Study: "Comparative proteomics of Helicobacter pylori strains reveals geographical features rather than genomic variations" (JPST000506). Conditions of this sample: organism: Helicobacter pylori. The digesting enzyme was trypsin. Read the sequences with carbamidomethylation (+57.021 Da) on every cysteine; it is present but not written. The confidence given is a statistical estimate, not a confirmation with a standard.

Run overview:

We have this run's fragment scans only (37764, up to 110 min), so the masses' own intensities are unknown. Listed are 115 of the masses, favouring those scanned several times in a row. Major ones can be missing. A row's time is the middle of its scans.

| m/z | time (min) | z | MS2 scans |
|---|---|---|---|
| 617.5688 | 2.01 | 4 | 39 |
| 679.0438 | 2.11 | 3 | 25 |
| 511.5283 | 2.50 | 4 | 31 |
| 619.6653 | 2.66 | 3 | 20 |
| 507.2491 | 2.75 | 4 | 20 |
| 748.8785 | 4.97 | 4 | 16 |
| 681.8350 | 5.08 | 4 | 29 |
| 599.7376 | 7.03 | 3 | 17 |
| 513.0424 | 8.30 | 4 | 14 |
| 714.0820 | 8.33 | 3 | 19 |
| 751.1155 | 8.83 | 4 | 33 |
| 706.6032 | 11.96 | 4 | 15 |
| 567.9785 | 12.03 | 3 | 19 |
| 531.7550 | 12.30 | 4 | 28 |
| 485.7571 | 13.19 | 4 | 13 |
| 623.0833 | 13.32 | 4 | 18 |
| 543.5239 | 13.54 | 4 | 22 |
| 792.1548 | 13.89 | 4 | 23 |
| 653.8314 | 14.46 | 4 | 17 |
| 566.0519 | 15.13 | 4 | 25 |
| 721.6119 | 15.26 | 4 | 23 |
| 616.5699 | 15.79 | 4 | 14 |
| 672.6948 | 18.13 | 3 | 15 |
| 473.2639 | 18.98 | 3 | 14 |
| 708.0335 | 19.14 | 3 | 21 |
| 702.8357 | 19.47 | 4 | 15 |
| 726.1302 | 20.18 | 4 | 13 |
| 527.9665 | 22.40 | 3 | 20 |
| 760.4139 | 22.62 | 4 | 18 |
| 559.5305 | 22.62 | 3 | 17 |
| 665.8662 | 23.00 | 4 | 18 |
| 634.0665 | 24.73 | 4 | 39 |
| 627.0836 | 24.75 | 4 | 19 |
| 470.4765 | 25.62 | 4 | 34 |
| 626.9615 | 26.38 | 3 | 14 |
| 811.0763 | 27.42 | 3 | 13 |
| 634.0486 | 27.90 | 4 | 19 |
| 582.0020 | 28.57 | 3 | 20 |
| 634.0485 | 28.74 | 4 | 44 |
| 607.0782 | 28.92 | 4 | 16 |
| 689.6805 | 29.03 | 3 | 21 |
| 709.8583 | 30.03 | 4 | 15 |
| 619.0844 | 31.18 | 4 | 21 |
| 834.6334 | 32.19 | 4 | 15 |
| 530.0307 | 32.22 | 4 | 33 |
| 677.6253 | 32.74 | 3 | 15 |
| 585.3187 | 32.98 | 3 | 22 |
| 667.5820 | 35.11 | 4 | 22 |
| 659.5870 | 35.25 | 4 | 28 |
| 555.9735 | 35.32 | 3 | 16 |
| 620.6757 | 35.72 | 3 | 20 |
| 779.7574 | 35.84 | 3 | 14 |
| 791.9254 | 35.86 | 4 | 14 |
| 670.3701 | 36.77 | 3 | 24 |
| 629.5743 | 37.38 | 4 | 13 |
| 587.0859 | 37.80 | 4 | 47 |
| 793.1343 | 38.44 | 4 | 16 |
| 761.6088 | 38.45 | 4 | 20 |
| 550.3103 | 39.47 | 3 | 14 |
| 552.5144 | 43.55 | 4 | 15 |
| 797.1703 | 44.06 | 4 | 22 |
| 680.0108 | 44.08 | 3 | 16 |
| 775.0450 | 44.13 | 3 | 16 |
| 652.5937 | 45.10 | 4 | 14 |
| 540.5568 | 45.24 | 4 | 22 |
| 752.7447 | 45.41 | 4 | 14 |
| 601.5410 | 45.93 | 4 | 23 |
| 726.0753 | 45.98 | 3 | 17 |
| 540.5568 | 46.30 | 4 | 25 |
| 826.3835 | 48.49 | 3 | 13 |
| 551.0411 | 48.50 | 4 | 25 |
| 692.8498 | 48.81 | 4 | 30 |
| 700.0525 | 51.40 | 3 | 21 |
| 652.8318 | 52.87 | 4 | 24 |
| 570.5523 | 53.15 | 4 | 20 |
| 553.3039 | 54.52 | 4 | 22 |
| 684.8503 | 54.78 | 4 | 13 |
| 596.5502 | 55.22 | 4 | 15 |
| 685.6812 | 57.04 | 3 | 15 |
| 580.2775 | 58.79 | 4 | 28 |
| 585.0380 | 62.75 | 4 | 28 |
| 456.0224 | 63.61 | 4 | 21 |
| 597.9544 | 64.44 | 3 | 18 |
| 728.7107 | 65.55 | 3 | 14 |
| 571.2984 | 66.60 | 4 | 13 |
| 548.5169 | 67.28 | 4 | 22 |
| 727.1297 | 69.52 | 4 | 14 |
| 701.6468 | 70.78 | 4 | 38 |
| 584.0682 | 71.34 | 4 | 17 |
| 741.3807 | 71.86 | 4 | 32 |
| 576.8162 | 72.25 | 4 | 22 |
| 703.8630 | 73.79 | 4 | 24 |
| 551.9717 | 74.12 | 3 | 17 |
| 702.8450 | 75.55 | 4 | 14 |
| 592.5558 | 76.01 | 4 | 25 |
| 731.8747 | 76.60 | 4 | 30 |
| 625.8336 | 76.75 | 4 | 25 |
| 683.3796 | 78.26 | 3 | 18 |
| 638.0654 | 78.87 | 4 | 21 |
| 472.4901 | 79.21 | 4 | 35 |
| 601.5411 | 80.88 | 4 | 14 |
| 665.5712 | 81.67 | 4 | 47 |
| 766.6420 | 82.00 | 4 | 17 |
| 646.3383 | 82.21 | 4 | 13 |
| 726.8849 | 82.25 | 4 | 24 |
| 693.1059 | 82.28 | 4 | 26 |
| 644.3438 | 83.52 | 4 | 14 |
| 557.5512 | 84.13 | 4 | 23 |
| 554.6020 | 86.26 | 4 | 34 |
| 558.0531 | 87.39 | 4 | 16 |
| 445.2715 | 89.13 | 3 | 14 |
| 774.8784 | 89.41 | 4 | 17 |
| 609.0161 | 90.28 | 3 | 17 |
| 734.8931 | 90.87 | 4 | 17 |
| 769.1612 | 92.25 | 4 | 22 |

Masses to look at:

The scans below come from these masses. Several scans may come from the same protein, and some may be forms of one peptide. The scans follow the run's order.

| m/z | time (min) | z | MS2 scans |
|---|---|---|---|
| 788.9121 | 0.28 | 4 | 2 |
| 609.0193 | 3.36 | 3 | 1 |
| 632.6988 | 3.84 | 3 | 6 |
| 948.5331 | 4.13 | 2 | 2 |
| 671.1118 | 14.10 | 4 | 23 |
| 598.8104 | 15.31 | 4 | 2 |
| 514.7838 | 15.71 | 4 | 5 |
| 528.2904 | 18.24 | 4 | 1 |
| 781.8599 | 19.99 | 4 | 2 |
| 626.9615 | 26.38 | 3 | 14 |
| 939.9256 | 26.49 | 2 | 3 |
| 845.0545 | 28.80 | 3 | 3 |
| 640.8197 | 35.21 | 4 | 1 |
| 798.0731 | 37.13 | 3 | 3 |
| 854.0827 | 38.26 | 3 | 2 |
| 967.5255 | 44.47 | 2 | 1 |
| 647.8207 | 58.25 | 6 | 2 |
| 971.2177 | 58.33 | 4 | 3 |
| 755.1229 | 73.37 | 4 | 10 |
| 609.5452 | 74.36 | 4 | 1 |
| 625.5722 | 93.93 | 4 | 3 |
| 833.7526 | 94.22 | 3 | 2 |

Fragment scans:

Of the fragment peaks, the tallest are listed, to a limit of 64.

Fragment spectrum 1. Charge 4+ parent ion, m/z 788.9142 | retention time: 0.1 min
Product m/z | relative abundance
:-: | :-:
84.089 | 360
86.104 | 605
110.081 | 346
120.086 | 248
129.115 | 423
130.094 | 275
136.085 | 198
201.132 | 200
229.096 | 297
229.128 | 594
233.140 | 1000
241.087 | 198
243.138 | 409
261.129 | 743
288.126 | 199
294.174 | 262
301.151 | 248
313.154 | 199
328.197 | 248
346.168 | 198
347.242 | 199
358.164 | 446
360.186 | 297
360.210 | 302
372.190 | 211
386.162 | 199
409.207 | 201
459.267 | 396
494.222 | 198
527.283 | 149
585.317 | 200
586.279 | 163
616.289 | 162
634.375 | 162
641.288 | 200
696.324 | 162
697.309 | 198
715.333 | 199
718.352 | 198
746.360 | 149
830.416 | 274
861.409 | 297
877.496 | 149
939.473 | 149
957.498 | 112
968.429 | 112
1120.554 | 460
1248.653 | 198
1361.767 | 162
Interpreted peaks: 634.375 y6, 877.496 y9 +SGV, 1361.767 y14, 861.409 b7, 696.324 b6-H2O, 697.309 b6-NH3
Leading candidate: NNDKIEFLTPYVVEEIKGDASGVSSLSIK
How sure: 60%
Alternative assignments: other, 40%

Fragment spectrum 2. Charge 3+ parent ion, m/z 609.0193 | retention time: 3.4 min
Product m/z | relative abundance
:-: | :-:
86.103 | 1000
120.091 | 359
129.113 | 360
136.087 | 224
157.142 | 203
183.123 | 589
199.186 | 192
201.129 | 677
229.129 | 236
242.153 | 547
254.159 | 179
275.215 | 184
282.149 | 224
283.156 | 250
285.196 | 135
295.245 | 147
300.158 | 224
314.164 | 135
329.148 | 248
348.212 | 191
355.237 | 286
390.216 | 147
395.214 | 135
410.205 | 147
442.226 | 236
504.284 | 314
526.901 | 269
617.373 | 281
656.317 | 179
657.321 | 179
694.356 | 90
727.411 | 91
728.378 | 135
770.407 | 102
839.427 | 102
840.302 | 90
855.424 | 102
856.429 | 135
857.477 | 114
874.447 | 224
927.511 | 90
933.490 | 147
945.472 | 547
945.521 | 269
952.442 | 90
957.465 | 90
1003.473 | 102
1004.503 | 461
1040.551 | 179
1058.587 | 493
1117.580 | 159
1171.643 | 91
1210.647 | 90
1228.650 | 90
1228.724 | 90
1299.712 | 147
Interpreted peaks: 275.215 y2 +KK, 504.284 y5 +GGD, 617.373 y6 +L, 874.447 y8 +EQ, 945.521 y9 +A, 1058.587 y10 +I, 1299.712 y13 +AGL, 300.158 b3 +EVA, 727.411 y7-H2O, 927.511 y9-H2O, 282.149 b3-H2O, 201.129 a2
Leading candidate: EVALLAGLIAEQLGGDKK
How sure: 90%
Alternative assignments: none found

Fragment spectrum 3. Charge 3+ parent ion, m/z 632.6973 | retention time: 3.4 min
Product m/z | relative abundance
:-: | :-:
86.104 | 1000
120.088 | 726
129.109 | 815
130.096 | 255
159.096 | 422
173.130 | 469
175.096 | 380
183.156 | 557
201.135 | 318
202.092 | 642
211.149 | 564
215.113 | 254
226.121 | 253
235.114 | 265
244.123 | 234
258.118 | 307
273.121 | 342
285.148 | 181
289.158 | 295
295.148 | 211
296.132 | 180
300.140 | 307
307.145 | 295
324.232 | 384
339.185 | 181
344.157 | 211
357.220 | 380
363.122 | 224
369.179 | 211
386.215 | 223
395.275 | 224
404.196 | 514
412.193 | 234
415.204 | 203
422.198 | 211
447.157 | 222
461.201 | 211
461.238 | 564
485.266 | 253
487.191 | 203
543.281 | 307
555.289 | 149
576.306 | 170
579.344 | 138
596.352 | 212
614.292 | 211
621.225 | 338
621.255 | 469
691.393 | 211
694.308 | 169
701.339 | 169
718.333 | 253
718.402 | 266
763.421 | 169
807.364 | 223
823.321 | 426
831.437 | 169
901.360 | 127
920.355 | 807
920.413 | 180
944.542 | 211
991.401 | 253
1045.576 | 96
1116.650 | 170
Interpreted peaks: 944.542 y8, 1045.576 y9 +T, 273.121 b3 +NSA, 596.352 b6 +LPI, 357.220 y3-H2O, 485.266 y4-H2O, 701.339 y6-NH3, 369.179 b4-NH3, 763.421 b8-NH3
Leading candidate: NSALPILAATLLSQQEVK
How sure: 60%
Alternative assignments: other, 40%

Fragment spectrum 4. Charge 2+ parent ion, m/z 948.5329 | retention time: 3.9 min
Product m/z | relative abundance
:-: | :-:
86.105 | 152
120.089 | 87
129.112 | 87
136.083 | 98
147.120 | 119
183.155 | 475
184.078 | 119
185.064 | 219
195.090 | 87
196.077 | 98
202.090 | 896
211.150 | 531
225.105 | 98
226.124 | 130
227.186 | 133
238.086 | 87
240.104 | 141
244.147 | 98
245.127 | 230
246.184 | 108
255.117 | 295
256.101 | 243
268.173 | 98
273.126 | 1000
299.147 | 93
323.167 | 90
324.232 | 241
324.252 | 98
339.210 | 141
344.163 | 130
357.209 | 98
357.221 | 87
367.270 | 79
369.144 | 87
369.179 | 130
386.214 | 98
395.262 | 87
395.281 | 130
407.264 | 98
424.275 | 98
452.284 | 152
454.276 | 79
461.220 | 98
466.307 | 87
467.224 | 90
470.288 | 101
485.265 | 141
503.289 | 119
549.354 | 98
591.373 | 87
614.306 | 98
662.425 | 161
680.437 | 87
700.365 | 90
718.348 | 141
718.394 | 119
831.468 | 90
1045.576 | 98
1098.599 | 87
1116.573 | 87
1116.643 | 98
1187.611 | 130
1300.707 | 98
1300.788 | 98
Interpreted peaks: 246.184 y2 +VK, 503.289 y4 +QE, 831.468 y7 +LSQ, 1116.643 y10 +ATL, 273.126 b3 +NSA, 357.221 y3-H2O, 700.365 y6-H2O, 369.179 b4-NH3, 245.127 a3
Leading candidate: NSALPILAATLLSQQEVK
How sure: 90%
Alternative assignments: none found

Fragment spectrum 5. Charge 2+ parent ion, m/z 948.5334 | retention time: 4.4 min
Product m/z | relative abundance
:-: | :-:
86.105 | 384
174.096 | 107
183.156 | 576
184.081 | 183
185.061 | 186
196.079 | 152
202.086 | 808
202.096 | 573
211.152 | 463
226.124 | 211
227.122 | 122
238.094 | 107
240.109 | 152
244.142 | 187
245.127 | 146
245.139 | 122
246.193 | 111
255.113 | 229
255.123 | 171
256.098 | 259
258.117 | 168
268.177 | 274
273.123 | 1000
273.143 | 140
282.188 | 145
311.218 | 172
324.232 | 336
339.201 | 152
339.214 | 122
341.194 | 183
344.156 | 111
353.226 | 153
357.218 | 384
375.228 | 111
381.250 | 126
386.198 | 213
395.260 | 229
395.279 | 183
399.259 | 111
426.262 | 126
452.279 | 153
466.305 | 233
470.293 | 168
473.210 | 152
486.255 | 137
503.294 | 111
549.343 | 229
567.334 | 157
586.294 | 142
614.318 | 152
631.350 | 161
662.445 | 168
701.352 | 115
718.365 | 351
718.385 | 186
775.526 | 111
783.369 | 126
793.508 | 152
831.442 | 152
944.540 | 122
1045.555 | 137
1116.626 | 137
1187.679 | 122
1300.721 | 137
Interpreted peaks: 375.228 y3 +EVK, 631.350 y5 +QQ, 718.365 y6 +S, 831.442 y7 +L, 944.540 y8 +L, 1116.626 y10 +AT, 1187.679 y11 +A, 1300.721 y12 +L, 273.123 b3 +NSA, 386.198 b4 +L, 357.218 y3-H2O, 486.255 y4-NH3, 614.318 y5-NH3, 701.352 y6-NH3, 255.113 b3-H2O, 245.127 a3, 344.156 int. SQQ, 399.259 int. ATLL, 466.305 int. PILAA
Leading candidate: NSALPILAATLLSQQEVK
How sure: 99%
Alternative assignments: none found

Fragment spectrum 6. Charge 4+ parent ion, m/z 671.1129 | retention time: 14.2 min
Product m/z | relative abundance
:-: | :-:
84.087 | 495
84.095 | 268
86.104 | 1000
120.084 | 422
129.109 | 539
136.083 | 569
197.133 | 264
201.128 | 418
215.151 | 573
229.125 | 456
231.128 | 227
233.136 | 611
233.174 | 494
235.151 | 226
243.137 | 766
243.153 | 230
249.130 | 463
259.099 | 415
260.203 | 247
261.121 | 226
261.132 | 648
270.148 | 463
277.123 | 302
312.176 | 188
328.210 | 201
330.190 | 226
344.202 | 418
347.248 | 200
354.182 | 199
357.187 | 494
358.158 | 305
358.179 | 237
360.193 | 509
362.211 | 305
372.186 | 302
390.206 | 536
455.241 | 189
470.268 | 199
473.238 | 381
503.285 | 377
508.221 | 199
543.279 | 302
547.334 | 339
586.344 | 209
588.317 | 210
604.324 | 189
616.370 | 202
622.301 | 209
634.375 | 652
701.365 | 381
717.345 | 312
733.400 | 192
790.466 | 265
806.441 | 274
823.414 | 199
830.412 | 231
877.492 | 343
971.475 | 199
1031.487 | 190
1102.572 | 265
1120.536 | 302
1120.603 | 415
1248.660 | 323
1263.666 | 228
Interpreted peaks: 547.334 y5, 634.375 y6 +S, 790.466 y8 +GV, 877.492 y9 +S, 1120.603 y12 +GDA, 1248.660 y13 +K, 243.137 b2 +IE, 390.206 b3 +F, 503.285 b4 +L, 604.324 b5 +T, 616.370 y6-H2O, 1102.572 y12-H2O, 372.186 b3-H2O, 362.211 a3, 358.158 int. VEE, 360.193 int. PYV, 717.345 int. PYVVEE
Leading candidate: IEFLTPYVVEEIKGDASGVSSLSIK
How sure: 90%
Alternative assignments: none found

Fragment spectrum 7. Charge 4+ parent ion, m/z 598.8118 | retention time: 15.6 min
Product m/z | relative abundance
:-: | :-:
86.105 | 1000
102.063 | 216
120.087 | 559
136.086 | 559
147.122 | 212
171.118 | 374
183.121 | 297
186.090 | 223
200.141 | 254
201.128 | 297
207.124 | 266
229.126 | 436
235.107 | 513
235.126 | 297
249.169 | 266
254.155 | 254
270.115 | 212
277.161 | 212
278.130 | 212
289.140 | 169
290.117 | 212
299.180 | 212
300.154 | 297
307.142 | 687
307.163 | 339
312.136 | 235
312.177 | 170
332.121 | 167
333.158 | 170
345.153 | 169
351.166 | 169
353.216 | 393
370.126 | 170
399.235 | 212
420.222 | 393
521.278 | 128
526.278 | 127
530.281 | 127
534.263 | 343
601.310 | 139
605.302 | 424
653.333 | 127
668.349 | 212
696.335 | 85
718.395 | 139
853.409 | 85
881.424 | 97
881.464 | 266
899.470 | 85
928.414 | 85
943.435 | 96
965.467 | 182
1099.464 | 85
Interpreted peaks: 307.142 y2 +CK, 420.222 y3 +I, 534.263 y4 +N, 605.302 y5 +A, 718.395 y6 +L, 881.464 y7 +Y, 300.154 b3 +EVA, 290.117 y2-NH3, 653.333 y11-H2O^2+, 881.424 b10-H2O
Leading candidate: EVAVLGGGDTAVEEAIYLANICK
How sure: 90%
Alternative assignments: none found

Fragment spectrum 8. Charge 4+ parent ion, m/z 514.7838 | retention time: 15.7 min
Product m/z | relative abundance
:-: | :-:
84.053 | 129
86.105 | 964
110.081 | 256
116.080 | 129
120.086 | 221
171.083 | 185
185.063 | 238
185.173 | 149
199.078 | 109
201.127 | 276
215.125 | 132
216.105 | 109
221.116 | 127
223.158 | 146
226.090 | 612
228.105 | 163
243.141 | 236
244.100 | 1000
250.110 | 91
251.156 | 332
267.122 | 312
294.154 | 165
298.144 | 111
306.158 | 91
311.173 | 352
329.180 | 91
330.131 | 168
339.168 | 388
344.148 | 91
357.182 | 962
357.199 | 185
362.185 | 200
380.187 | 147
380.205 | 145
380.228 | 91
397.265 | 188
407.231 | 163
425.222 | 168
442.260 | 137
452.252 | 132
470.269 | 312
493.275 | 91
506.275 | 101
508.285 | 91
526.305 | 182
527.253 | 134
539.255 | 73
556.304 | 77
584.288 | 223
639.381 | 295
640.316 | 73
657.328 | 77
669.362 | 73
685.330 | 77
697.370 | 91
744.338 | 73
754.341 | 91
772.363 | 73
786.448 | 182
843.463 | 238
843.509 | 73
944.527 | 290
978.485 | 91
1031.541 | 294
Interpreted peaks: 526.305 y4, 639.381 y5 +L, 786.448 y6 +F, 843.463 y7 +G, 944.527 y8 +T, 1031.541 y9 +S, 357.182 b3 +ENI, 470.269 b4 +I, 380.228 y3-NH3, 508.285 y4-H2O, 339.168 b3-H2O, 452.252 b4-H2O, 329.180 a3, 330.131 int. VDD, 344.148 int. DDL, 493.275 int. LEHI
Leading candidate: ENIIIVDDLSTGFLEHIK
How sure: 45%
Alternative assignments: ENIIIVDDLSTGFLEHLK, 45%

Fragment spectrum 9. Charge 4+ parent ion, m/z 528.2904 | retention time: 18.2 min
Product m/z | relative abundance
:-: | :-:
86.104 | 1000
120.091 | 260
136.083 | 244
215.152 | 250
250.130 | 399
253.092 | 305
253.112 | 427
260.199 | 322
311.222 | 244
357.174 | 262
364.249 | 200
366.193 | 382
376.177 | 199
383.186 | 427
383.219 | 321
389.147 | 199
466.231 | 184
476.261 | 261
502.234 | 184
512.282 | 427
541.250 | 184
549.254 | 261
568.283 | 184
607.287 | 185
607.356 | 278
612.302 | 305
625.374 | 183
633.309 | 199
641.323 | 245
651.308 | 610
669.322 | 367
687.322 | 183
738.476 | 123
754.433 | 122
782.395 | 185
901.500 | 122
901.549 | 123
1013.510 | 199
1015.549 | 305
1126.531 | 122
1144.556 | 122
Interpreted peaks: 260.199 y2 +KI, 512.282 y4 +HD, 625.374 y5 +L, 901.500 y7 +YL, 1015.549 y8 +N, 612.302 b7, 669.322 b8 +G, 782.395 b9 +I, 607.356 y5-H2O, 466.231 b5-H2O, 651.308 b8-H2O, 641.323 a8, 357.174 int. LEN
Leading candidate: TPGLDGAGIALENYLLHDKI
How sure: 90%
Alternative assignments: none found

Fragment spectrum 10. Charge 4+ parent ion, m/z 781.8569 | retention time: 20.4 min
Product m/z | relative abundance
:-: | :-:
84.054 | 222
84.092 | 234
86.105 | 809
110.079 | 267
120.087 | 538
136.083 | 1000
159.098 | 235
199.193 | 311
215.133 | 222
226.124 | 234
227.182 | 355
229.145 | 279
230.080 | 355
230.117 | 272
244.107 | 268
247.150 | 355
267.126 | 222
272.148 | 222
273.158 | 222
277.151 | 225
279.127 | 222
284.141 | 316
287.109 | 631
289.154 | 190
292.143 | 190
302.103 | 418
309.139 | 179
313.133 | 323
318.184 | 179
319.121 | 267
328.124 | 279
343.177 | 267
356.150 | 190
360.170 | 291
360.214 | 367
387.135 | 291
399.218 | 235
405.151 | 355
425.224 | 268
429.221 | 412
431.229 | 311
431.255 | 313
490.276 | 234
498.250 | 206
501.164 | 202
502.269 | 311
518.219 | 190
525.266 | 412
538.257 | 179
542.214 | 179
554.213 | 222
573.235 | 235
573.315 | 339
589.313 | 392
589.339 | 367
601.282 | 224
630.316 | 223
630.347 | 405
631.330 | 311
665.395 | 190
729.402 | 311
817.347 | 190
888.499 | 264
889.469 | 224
Interpreted peaks: 431.229 y5, 502.269 y6 +A, 573.315 y7 +A, 729.402 y9 +VG, 230.080 b2 +DN, 343.177 y4-NH3
Leading candidate: DNGYIDGEFVLVESEHAAMSACVGAAAAGGR
How sure: 60%
Alternative assignments: other, 40%

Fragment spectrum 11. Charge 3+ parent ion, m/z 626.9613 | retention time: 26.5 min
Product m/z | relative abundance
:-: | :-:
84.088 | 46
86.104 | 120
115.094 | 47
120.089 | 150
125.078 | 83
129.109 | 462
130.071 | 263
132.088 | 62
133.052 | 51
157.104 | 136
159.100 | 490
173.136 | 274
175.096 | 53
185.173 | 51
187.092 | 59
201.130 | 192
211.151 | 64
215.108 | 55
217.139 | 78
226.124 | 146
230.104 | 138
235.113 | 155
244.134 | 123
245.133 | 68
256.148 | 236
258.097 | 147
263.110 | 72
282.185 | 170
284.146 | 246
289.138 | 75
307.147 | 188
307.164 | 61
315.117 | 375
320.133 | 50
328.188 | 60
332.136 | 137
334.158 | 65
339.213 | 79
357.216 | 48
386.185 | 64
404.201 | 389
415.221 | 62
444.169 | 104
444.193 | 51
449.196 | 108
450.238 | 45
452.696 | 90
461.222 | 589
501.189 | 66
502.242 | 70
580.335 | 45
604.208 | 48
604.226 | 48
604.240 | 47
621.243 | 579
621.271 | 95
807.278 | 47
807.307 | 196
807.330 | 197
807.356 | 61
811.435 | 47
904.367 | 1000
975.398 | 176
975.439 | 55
Interpreted peaks: 307.147 y2 +CK, 404.201 y3 +P, 461.222 y4 +G, 621.243 y5 +C, 807.330 y6 +W, 904.367 y7 +P, 452.696 y7^2+, 975.439 y8 +A, 244.134 b3 +GVS, 357.216 b4 +L, 289.138 y2-H2O, 444.193 y4-NH3, 604.226 y5-NH3, 226.124 b3-H2O, 315.117 int. CGP, 328.188 int. LVD, 415.221 int. SLVD
Leading candidate: GVSLVDFWAPWCGPCK
How sure: 90%
Alternative assignments: none found

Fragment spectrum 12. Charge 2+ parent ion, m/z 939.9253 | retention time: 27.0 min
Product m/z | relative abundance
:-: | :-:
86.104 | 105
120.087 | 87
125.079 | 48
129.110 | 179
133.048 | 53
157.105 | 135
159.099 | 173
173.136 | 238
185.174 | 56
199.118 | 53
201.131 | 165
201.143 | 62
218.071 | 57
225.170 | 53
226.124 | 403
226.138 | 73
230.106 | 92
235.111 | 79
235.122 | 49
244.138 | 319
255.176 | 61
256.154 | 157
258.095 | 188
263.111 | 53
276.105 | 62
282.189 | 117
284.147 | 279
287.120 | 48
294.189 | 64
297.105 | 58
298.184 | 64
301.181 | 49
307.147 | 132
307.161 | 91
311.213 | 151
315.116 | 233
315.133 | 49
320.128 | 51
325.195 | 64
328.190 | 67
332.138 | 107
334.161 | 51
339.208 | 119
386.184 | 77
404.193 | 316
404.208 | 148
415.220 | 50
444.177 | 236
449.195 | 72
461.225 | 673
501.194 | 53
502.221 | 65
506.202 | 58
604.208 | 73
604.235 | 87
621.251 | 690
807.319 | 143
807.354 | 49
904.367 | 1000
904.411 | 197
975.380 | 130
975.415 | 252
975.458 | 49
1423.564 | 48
The same neutral mass as scan 11, in a different charge state and at about the same time. Shared peaks include scan 11's y2, y3, y4, y5, y6 and y7.
Interpreted peaks: 307.147 y2 +CK, 404.193 y3 +P, 461.225 y4 +G, 621.251 y5 +C, 807.319 y6 +W, 904.367 y7 +P, 975.415 y8 +A, 386.184 y3-H2O, 339.208 b4-H2O, 415.220 int. SLVD, 501.194 int. PWCG
Leading candidate: GVSLVDFWAPWCGPCK
How sure: 90%
Alternative assignments: none found

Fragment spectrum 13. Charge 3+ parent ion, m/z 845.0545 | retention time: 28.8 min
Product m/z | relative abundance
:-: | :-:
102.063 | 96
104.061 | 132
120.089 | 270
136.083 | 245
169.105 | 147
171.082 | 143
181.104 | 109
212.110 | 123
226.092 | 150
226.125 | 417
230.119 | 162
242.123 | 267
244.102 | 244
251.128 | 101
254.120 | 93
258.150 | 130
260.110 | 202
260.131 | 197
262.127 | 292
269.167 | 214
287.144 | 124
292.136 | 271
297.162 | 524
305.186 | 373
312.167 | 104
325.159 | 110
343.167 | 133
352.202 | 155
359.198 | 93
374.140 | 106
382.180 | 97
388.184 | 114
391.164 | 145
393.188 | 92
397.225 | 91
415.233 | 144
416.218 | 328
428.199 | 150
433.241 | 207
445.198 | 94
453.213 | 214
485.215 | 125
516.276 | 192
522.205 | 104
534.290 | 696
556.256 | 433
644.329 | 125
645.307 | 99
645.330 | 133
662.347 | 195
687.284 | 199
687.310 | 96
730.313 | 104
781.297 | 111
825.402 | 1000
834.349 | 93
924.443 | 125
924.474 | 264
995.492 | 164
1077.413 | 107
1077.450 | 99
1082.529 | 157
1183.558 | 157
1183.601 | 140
Interpreted peaks: 305.186 y3 +GTK, 433.241 y4 +Q, 534.290 y5 +T, 662.347 y6 +Q, 825.402 y7 +Y, 924.474 y8 +V, 1082.529 y10 +SA, 1183.601 y11 +T, 343.167 b4, 730.313 b9, 415.233 y4-H2O, 416.218 y4-NH3, 516.276 y5-H2O, 644.329 y6-H2O, 645.330 y6-NH3, 382.180 b5-H2O, 453.213 b6-H2O, 388.184 int. TQGT, 391.164 int. FNE, 428.199 int. PAGAM, 485.215 int. PAGAMG, 522.205 int. MFNE
Leading candidate: SSPAGAMGAMFNEVTSAVYQTQGTK
How sure: 90%
Alternative assignments: none found

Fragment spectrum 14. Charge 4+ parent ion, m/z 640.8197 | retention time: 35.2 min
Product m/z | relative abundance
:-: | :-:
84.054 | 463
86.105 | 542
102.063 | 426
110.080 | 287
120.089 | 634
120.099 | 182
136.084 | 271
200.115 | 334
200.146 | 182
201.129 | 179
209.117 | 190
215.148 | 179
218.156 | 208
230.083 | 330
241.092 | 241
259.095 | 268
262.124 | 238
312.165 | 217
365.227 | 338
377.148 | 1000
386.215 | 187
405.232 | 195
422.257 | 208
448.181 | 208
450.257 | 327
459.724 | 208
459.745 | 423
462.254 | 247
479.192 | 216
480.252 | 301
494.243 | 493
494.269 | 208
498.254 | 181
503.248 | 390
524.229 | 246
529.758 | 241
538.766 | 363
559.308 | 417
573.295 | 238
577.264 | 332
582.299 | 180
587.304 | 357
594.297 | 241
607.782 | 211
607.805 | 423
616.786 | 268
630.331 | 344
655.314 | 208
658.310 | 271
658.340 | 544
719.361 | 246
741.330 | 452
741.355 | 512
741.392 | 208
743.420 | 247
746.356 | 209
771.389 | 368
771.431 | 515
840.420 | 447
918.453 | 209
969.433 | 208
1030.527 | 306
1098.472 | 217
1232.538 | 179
Interpreted peaks: 480.252 y4, 594.297 y5 +N, 741.355 y6 +F, 840.420 y7 +V, 587.304 b5, 658.340 b6 +A, 771.431 b7 +I, 386.215 b7^2+, 918.453 b8 +M(ox), 503.248 b9^2+ +S, 538.766 b10^2+ +A, 577.264 y5-NH3, 494.243 b9-H2O^2+, 529.758 b10-H2O^2+, 616.786 b12-H2O^2+, 559.308 a5, 448.181 int. NDFA
Leading candidate: AQLHHAIM(ox)SASSVIEEVFNDFAK
How sure: 75%
Alternative assignments: AQLHHAIMSSSSVIEEVFNDFAK, 15%

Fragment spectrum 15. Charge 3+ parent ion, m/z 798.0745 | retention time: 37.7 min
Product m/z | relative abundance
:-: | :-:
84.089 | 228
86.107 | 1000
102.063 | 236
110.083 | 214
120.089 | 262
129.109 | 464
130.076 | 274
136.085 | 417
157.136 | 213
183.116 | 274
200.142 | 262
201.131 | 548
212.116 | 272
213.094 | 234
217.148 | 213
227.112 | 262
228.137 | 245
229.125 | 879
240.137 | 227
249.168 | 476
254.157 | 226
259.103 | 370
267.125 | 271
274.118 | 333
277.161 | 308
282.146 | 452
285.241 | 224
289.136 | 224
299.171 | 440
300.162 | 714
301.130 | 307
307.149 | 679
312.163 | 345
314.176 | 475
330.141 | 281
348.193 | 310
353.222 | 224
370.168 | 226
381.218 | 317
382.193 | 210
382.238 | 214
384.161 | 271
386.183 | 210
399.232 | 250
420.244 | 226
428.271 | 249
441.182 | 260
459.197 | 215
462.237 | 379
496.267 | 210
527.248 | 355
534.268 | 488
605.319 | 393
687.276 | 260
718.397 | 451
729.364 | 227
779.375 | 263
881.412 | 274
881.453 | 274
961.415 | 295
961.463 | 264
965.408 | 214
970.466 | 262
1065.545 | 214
The same neutral mass as scan 7, in a different charge state, but 22 min later. The peaks in common include that scan's y2, y4, y6 and y7.
Interpreted peaks: 307.149 y2 +CK, 534.268 y4 +NI, 605.319 y5 +A, 718.397 y6 +L, 881.453 y7 +Y, 970.466 b11, 289.136 y2-H2O, 282.146 b3-H2O, 381.218 b4-H2O
Leading candidate: EVAVLGGGDTAVEEAIYLANICK
How sure: 90%
Alternative assignments: none found

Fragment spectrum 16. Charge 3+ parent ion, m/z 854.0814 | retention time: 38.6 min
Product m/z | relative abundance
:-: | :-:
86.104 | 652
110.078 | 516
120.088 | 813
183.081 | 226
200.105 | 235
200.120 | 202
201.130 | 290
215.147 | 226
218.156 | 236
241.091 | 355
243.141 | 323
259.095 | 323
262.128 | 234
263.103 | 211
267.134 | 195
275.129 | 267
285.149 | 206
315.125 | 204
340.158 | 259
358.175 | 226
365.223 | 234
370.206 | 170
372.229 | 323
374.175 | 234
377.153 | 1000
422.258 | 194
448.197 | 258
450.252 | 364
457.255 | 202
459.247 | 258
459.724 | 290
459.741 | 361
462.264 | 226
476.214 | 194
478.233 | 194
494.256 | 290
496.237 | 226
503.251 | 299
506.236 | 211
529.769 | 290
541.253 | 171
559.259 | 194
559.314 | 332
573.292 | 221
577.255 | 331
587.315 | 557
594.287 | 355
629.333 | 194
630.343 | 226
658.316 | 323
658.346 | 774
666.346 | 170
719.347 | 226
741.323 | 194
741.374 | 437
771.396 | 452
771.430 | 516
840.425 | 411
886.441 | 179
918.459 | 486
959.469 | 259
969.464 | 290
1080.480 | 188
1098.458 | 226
Interpreted peaks: 365.223 y3 +FAK, 594.287 y5 +ND, 741.374 y6 +F, 840.425 y7 +V, 969.464 y8 +E, 200.105 b2 +AQ, 450.252 b4 +LH, 587.315 b5 +H, 658.346 b6 +A, 771.430 b7 +I, 918.459 b8 +M(ox), 459.741 b8^2+, 503.251 b9^2+ +S, 577.255 y5-NH3, 1080.480 y9-H2O, 541.253 y9-NH3^2+, 183.081 b2-NH3, 285.149 b5-H2O^2+, 494.256 b9-H2O^2+, 529.769 b10-H2O^2+, 573.292 b11-H2O^2+, 666.346 b13-H2O^2+, 559.314 a5, 459.247 int. LHHA, 476.214 int. VFND
Leading candidate: AQLHHAIM(ox)SASSVIEEVFNDFAK
How sure: 90%
Alternative assignments: AQLHHAIMSSSSVIEEVFNDFAK, 10%

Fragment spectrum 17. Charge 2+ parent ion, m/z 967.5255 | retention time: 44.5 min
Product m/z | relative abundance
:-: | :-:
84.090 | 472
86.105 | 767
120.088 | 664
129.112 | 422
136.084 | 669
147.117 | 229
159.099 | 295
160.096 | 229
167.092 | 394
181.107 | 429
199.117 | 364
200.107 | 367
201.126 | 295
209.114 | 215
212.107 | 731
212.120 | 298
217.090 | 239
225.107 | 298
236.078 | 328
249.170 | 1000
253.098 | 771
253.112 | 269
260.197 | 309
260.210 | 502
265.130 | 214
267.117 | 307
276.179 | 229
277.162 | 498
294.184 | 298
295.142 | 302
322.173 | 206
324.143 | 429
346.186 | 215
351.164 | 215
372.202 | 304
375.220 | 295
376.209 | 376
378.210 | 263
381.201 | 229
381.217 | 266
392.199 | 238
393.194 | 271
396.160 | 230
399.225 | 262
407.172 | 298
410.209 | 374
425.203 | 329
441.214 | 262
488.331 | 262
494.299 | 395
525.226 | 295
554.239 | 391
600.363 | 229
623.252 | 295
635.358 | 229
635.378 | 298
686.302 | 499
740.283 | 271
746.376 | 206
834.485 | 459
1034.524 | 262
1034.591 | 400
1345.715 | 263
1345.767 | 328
Interpreted peaks: 260.197 y2 +LK, 375.220 y3 +D, 635.378 y5 +FL, 834.485 y7 +AQ, 1034.591 y9 +SL, 1345.767 y12 +PTL, 378.210 b3 +LYT
Leading candidate: LYTPNPTLSLAQFLDLK
How sure: 90%
Alternative assignments: none found

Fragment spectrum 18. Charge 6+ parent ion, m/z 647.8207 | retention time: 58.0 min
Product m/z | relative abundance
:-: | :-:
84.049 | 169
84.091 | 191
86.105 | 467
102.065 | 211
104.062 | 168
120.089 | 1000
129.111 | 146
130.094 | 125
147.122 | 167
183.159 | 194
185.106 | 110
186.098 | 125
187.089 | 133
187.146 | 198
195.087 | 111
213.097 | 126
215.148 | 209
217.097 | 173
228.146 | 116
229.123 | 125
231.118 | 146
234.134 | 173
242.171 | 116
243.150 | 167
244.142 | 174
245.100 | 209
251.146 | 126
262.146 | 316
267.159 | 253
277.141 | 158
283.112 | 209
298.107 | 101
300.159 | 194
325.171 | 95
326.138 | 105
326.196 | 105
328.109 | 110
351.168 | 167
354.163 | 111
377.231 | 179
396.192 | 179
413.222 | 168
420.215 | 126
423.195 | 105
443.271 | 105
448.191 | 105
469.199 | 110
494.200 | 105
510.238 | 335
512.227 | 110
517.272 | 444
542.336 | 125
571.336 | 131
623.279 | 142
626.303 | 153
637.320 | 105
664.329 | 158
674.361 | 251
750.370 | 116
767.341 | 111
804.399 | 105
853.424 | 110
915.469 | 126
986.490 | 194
Interpreted peaks: 251.146 b2 +LH, 915.469 b8, 986.490 b9 +A, 443.271 b4-H2O
Leading candidate: LHPIYGSFAVATPIMGDFVQMTNNHWTFSIETTR
How sure: 60%
Alternative assignments: other, 40%

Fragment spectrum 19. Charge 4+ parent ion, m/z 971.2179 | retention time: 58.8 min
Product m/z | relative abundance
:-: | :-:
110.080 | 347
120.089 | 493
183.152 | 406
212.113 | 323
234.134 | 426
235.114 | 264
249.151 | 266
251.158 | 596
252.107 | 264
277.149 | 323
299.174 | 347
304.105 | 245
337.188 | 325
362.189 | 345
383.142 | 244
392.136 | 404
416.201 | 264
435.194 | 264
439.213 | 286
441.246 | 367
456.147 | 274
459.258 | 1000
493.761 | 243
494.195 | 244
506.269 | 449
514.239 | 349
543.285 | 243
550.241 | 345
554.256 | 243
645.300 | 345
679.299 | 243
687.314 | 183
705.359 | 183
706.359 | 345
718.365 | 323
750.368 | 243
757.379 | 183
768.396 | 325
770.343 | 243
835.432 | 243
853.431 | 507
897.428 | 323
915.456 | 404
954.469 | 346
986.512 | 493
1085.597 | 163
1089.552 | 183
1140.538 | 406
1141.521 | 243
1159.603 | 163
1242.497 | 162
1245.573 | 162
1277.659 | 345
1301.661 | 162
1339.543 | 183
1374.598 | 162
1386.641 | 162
Interpreted peaks: 706.359 y6, 853.431 y7 +F, 954.469 y8 +T, 1140.538 y9 +W, 768.396 b7, 915.456 b8 +F, 986.512 b9 +A, 493.761 b9^2+, 1085.597 b10 +V, 543.285 b10^2+, 835.432 y7-H2O, 687.314 y11-H2O^2+
Leading candidate: LHPIYGSFAVATPIMGDFVQMTNNHWTFSIETTR
How sure: 60%
Alternative assignments: other, 40%

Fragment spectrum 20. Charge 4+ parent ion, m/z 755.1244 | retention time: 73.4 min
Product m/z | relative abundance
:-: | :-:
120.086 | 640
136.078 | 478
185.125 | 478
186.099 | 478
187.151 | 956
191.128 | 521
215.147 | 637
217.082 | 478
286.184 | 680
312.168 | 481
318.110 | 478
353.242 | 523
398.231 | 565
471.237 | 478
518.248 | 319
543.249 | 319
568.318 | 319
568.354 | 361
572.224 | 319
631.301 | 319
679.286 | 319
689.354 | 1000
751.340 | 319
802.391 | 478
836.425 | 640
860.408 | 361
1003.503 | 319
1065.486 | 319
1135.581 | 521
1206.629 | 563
Interpreted peaks: -
Leading candidate: no reliable match

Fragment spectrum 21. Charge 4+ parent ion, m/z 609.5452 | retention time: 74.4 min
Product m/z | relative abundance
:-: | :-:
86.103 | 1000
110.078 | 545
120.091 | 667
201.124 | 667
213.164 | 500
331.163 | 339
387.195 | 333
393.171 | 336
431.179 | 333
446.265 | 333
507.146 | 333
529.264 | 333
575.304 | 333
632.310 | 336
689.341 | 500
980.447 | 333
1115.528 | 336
Interpreted peaks: 446.265 y4, 575.304 y5 +E, 689.341 y6 +N
Leading candidate: DM(ox)TIVHLCEIFEEINEDALK
How sure: 60%
Alternative assignments: other, 40%

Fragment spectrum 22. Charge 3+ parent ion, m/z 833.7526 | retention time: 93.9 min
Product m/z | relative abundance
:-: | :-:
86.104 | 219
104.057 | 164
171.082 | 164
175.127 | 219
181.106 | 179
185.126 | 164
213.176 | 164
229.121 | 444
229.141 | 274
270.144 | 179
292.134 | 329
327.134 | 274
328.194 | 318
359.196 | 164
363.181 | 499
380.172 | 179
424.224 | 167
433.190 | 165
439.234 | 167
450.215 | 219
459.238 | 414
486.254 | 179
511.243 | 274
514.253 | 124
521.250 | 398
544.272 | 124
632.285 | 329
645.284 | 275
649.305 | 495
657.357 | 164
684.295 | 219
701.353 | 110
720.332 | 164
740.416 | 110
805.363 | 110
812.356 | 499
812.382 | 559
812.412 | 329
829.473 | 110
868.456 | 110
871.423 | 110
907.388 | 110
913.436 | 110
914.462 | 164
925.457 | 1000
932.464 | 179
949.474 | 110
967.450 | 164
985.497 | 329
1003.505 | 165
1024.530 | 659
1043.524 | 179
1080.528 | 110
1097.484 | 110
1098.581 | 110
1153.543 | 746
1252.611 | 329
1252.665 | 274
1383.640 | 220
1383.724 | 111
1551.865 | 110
Interpreted peaks: 363.181 y3 +GMR, 450.215 y4 +S, 521.250 y5 +A, 649.305 y6 +Q, 812.382 y7 +Y, 925.457 y8 +L, 1024.530 y9 +V, 1252.611 y11 +VE, 359.196 b4, 932.464 b10, 1003.505 b11 +A, 433.190 y4-NH3, 632.285 y6-NH3, 270.144 b3-H2O, 914.462 b10-H2O, 985.497 b11-H2O, 1098.581 b12-H2O
Leading candidate: VSTATSSQGLALMVEVLYQASGMR
How sure: 90%
Alternative assignments: none found

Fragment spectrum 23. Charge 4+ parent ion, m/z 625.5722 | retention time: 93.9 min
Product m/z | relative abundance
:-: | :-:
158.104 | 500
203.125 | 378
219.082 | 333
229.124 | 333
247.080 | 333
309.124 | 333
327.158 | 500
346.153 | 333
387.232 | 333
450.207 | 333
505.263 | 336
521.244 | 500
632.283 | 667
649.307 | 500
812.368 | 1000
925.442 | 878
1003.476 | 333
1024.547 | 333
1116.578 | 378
Same neutral mass as scan 22, at another charge and at about the same time. Recurring here: scan 22's y4, y5, y6, y7 and y8.
Interpreted peaks: 450.207 y4, 521.244 y5 +A, 649.307 y6 +Q, 812.368 y7 +Y, 925.442 y8 +L, 1003.476 b11, 1116.578 b12 +L, 346.153 y3-NH3, 632.283 y6-NH3, 505.263 int. EVLY
Leading candidate: VSTATSSQGLALMVEVLYQASGMR
How sure: 90%
Alternative assignments: none found

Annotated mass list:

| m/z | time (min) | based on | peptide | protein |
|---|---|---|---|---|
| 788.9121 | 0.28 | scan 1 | NNDKIEFLTPYVVEEIKGDASGVSSLSIK (uncertain) | trxB, if the peptide is right |
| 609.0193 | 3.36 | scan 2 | EVALLAGLIAEQLGGDKK | rny |
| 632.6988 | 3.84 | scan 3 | NSALPILAATLLSQQEVK (uncertain) | a variant or close relative of murA, if the peptide is right |
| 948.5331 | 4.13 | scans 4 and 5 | NSALPILAATLLSQQEVK | a variant or close relative of murA |
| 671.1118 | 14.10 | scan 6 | IEFLTPYVVEEIKGDASGVSSLSIK | trxB |
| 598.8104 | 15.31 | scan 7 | EVAVLGGGDTAVEEAIYLANICK | trxB |
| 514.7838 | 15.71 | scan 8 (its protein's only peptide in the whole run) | ENIIIVDDLSTGFLEHIK (I or L uncertain) | UDP-glucose 4-epimerase (A0AB73QI52) (rests on one peptide) |
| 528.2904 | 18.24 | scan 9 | TPGLDGAGIALENYLLHDKI | glk |
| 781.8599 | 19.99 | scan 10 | DNGYIDGEFVLVESEHAAMSACVGAAAAGGR (uncertain) | 2-oxoacid:ferredoxin oxidoreductase subunit alpha (A0A293SDE7), if the peptide is right |
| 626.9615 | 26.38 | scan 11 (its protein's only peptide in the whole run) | GVSLVDFWAPWCGPCK | a variant or close relative of trxA (rests on one peptide) |
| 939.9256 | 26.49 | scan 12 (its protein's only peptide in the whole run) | GVSLVDFWAPWCGPCK | a variant or close relative of trxA (rests on one peptide) |
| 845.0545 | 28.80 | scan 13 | SSPAGAMGAMFNEVTSAVYQTQGTK | 2-oxoacid:ferredoxin oxidoreductase subunit alpha (A0A293SDE7) |
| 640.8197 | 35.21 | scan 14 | AQLHHAIM(ox)SASSVIEEVFNDFAK (uncertain) | 2-oxoacid:ferredoxin oxidoreductase subunit alpha (A0A293SDE7), if the peptide is right |
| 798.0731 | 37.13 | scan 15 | EVAVLGGGDTAVEEAIYLANICK | trxB |
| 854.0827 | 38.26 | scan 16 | AQLHHAIM(ox)SASSVIEEVFNDFAK | 2-oxoacid:ferredoxin oxidoreductase subunit alpha (A0A293SDE7) |
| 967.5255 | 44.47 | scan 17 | LYTPNPTLSLAQFLDLK | dnaA |
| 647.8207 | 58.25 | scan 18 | LHPIYGSFAVATPIMGDFVQMTNNHWTFSIETTR (uncertain) | glk, if the peptide is right |
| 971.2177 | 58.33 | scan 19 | LHPIYGSFAVATPIMGDFVQMTNNHWTFSIETTR (uncertain) | glk, if the peptide is right |
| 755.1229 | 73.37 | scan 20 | unlabelled | - |
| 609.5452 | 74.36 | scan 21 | DM(ox)TIVHLCEIFEEINEDALK (uncertain) | a variant or close relative of 2-oxoacid:ferredoxin oxidoreductase subunit alpha (A0A293SDE7), if the peptide is right |
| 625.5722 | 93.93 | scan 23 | VSTATSSQGLALMVEVLYQASGMR | 2-oxoacid:ferredoxin oxidoreductase subunit alpha (A0A293SDE7) |
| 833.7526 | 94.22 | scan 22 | VSTATSSQGLALMVEVLYQASGMR | 2-oxoacid:ferredoxin oxidoreductase subunit alpha (A0A293SDE7) |

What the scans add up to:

- Scans 6, 7 and 15: 2 peptides of Thioredoxin reductase (trxB, P56431). These scans cover residues 145-167 and 194-218 of its 311 residues. Scan 1 may belong here too.
- Scans 13, 16, 22 and 23: 3 peptides of 2-oxoacid:ferredoxin oxidoreductase subunit alpha (RGC53_05220, A0A293SDE7). These scans cover residues 82-105, 229-251 and 328-352 of its 407 residues. Scans 10, 14 and 21 may belong here too.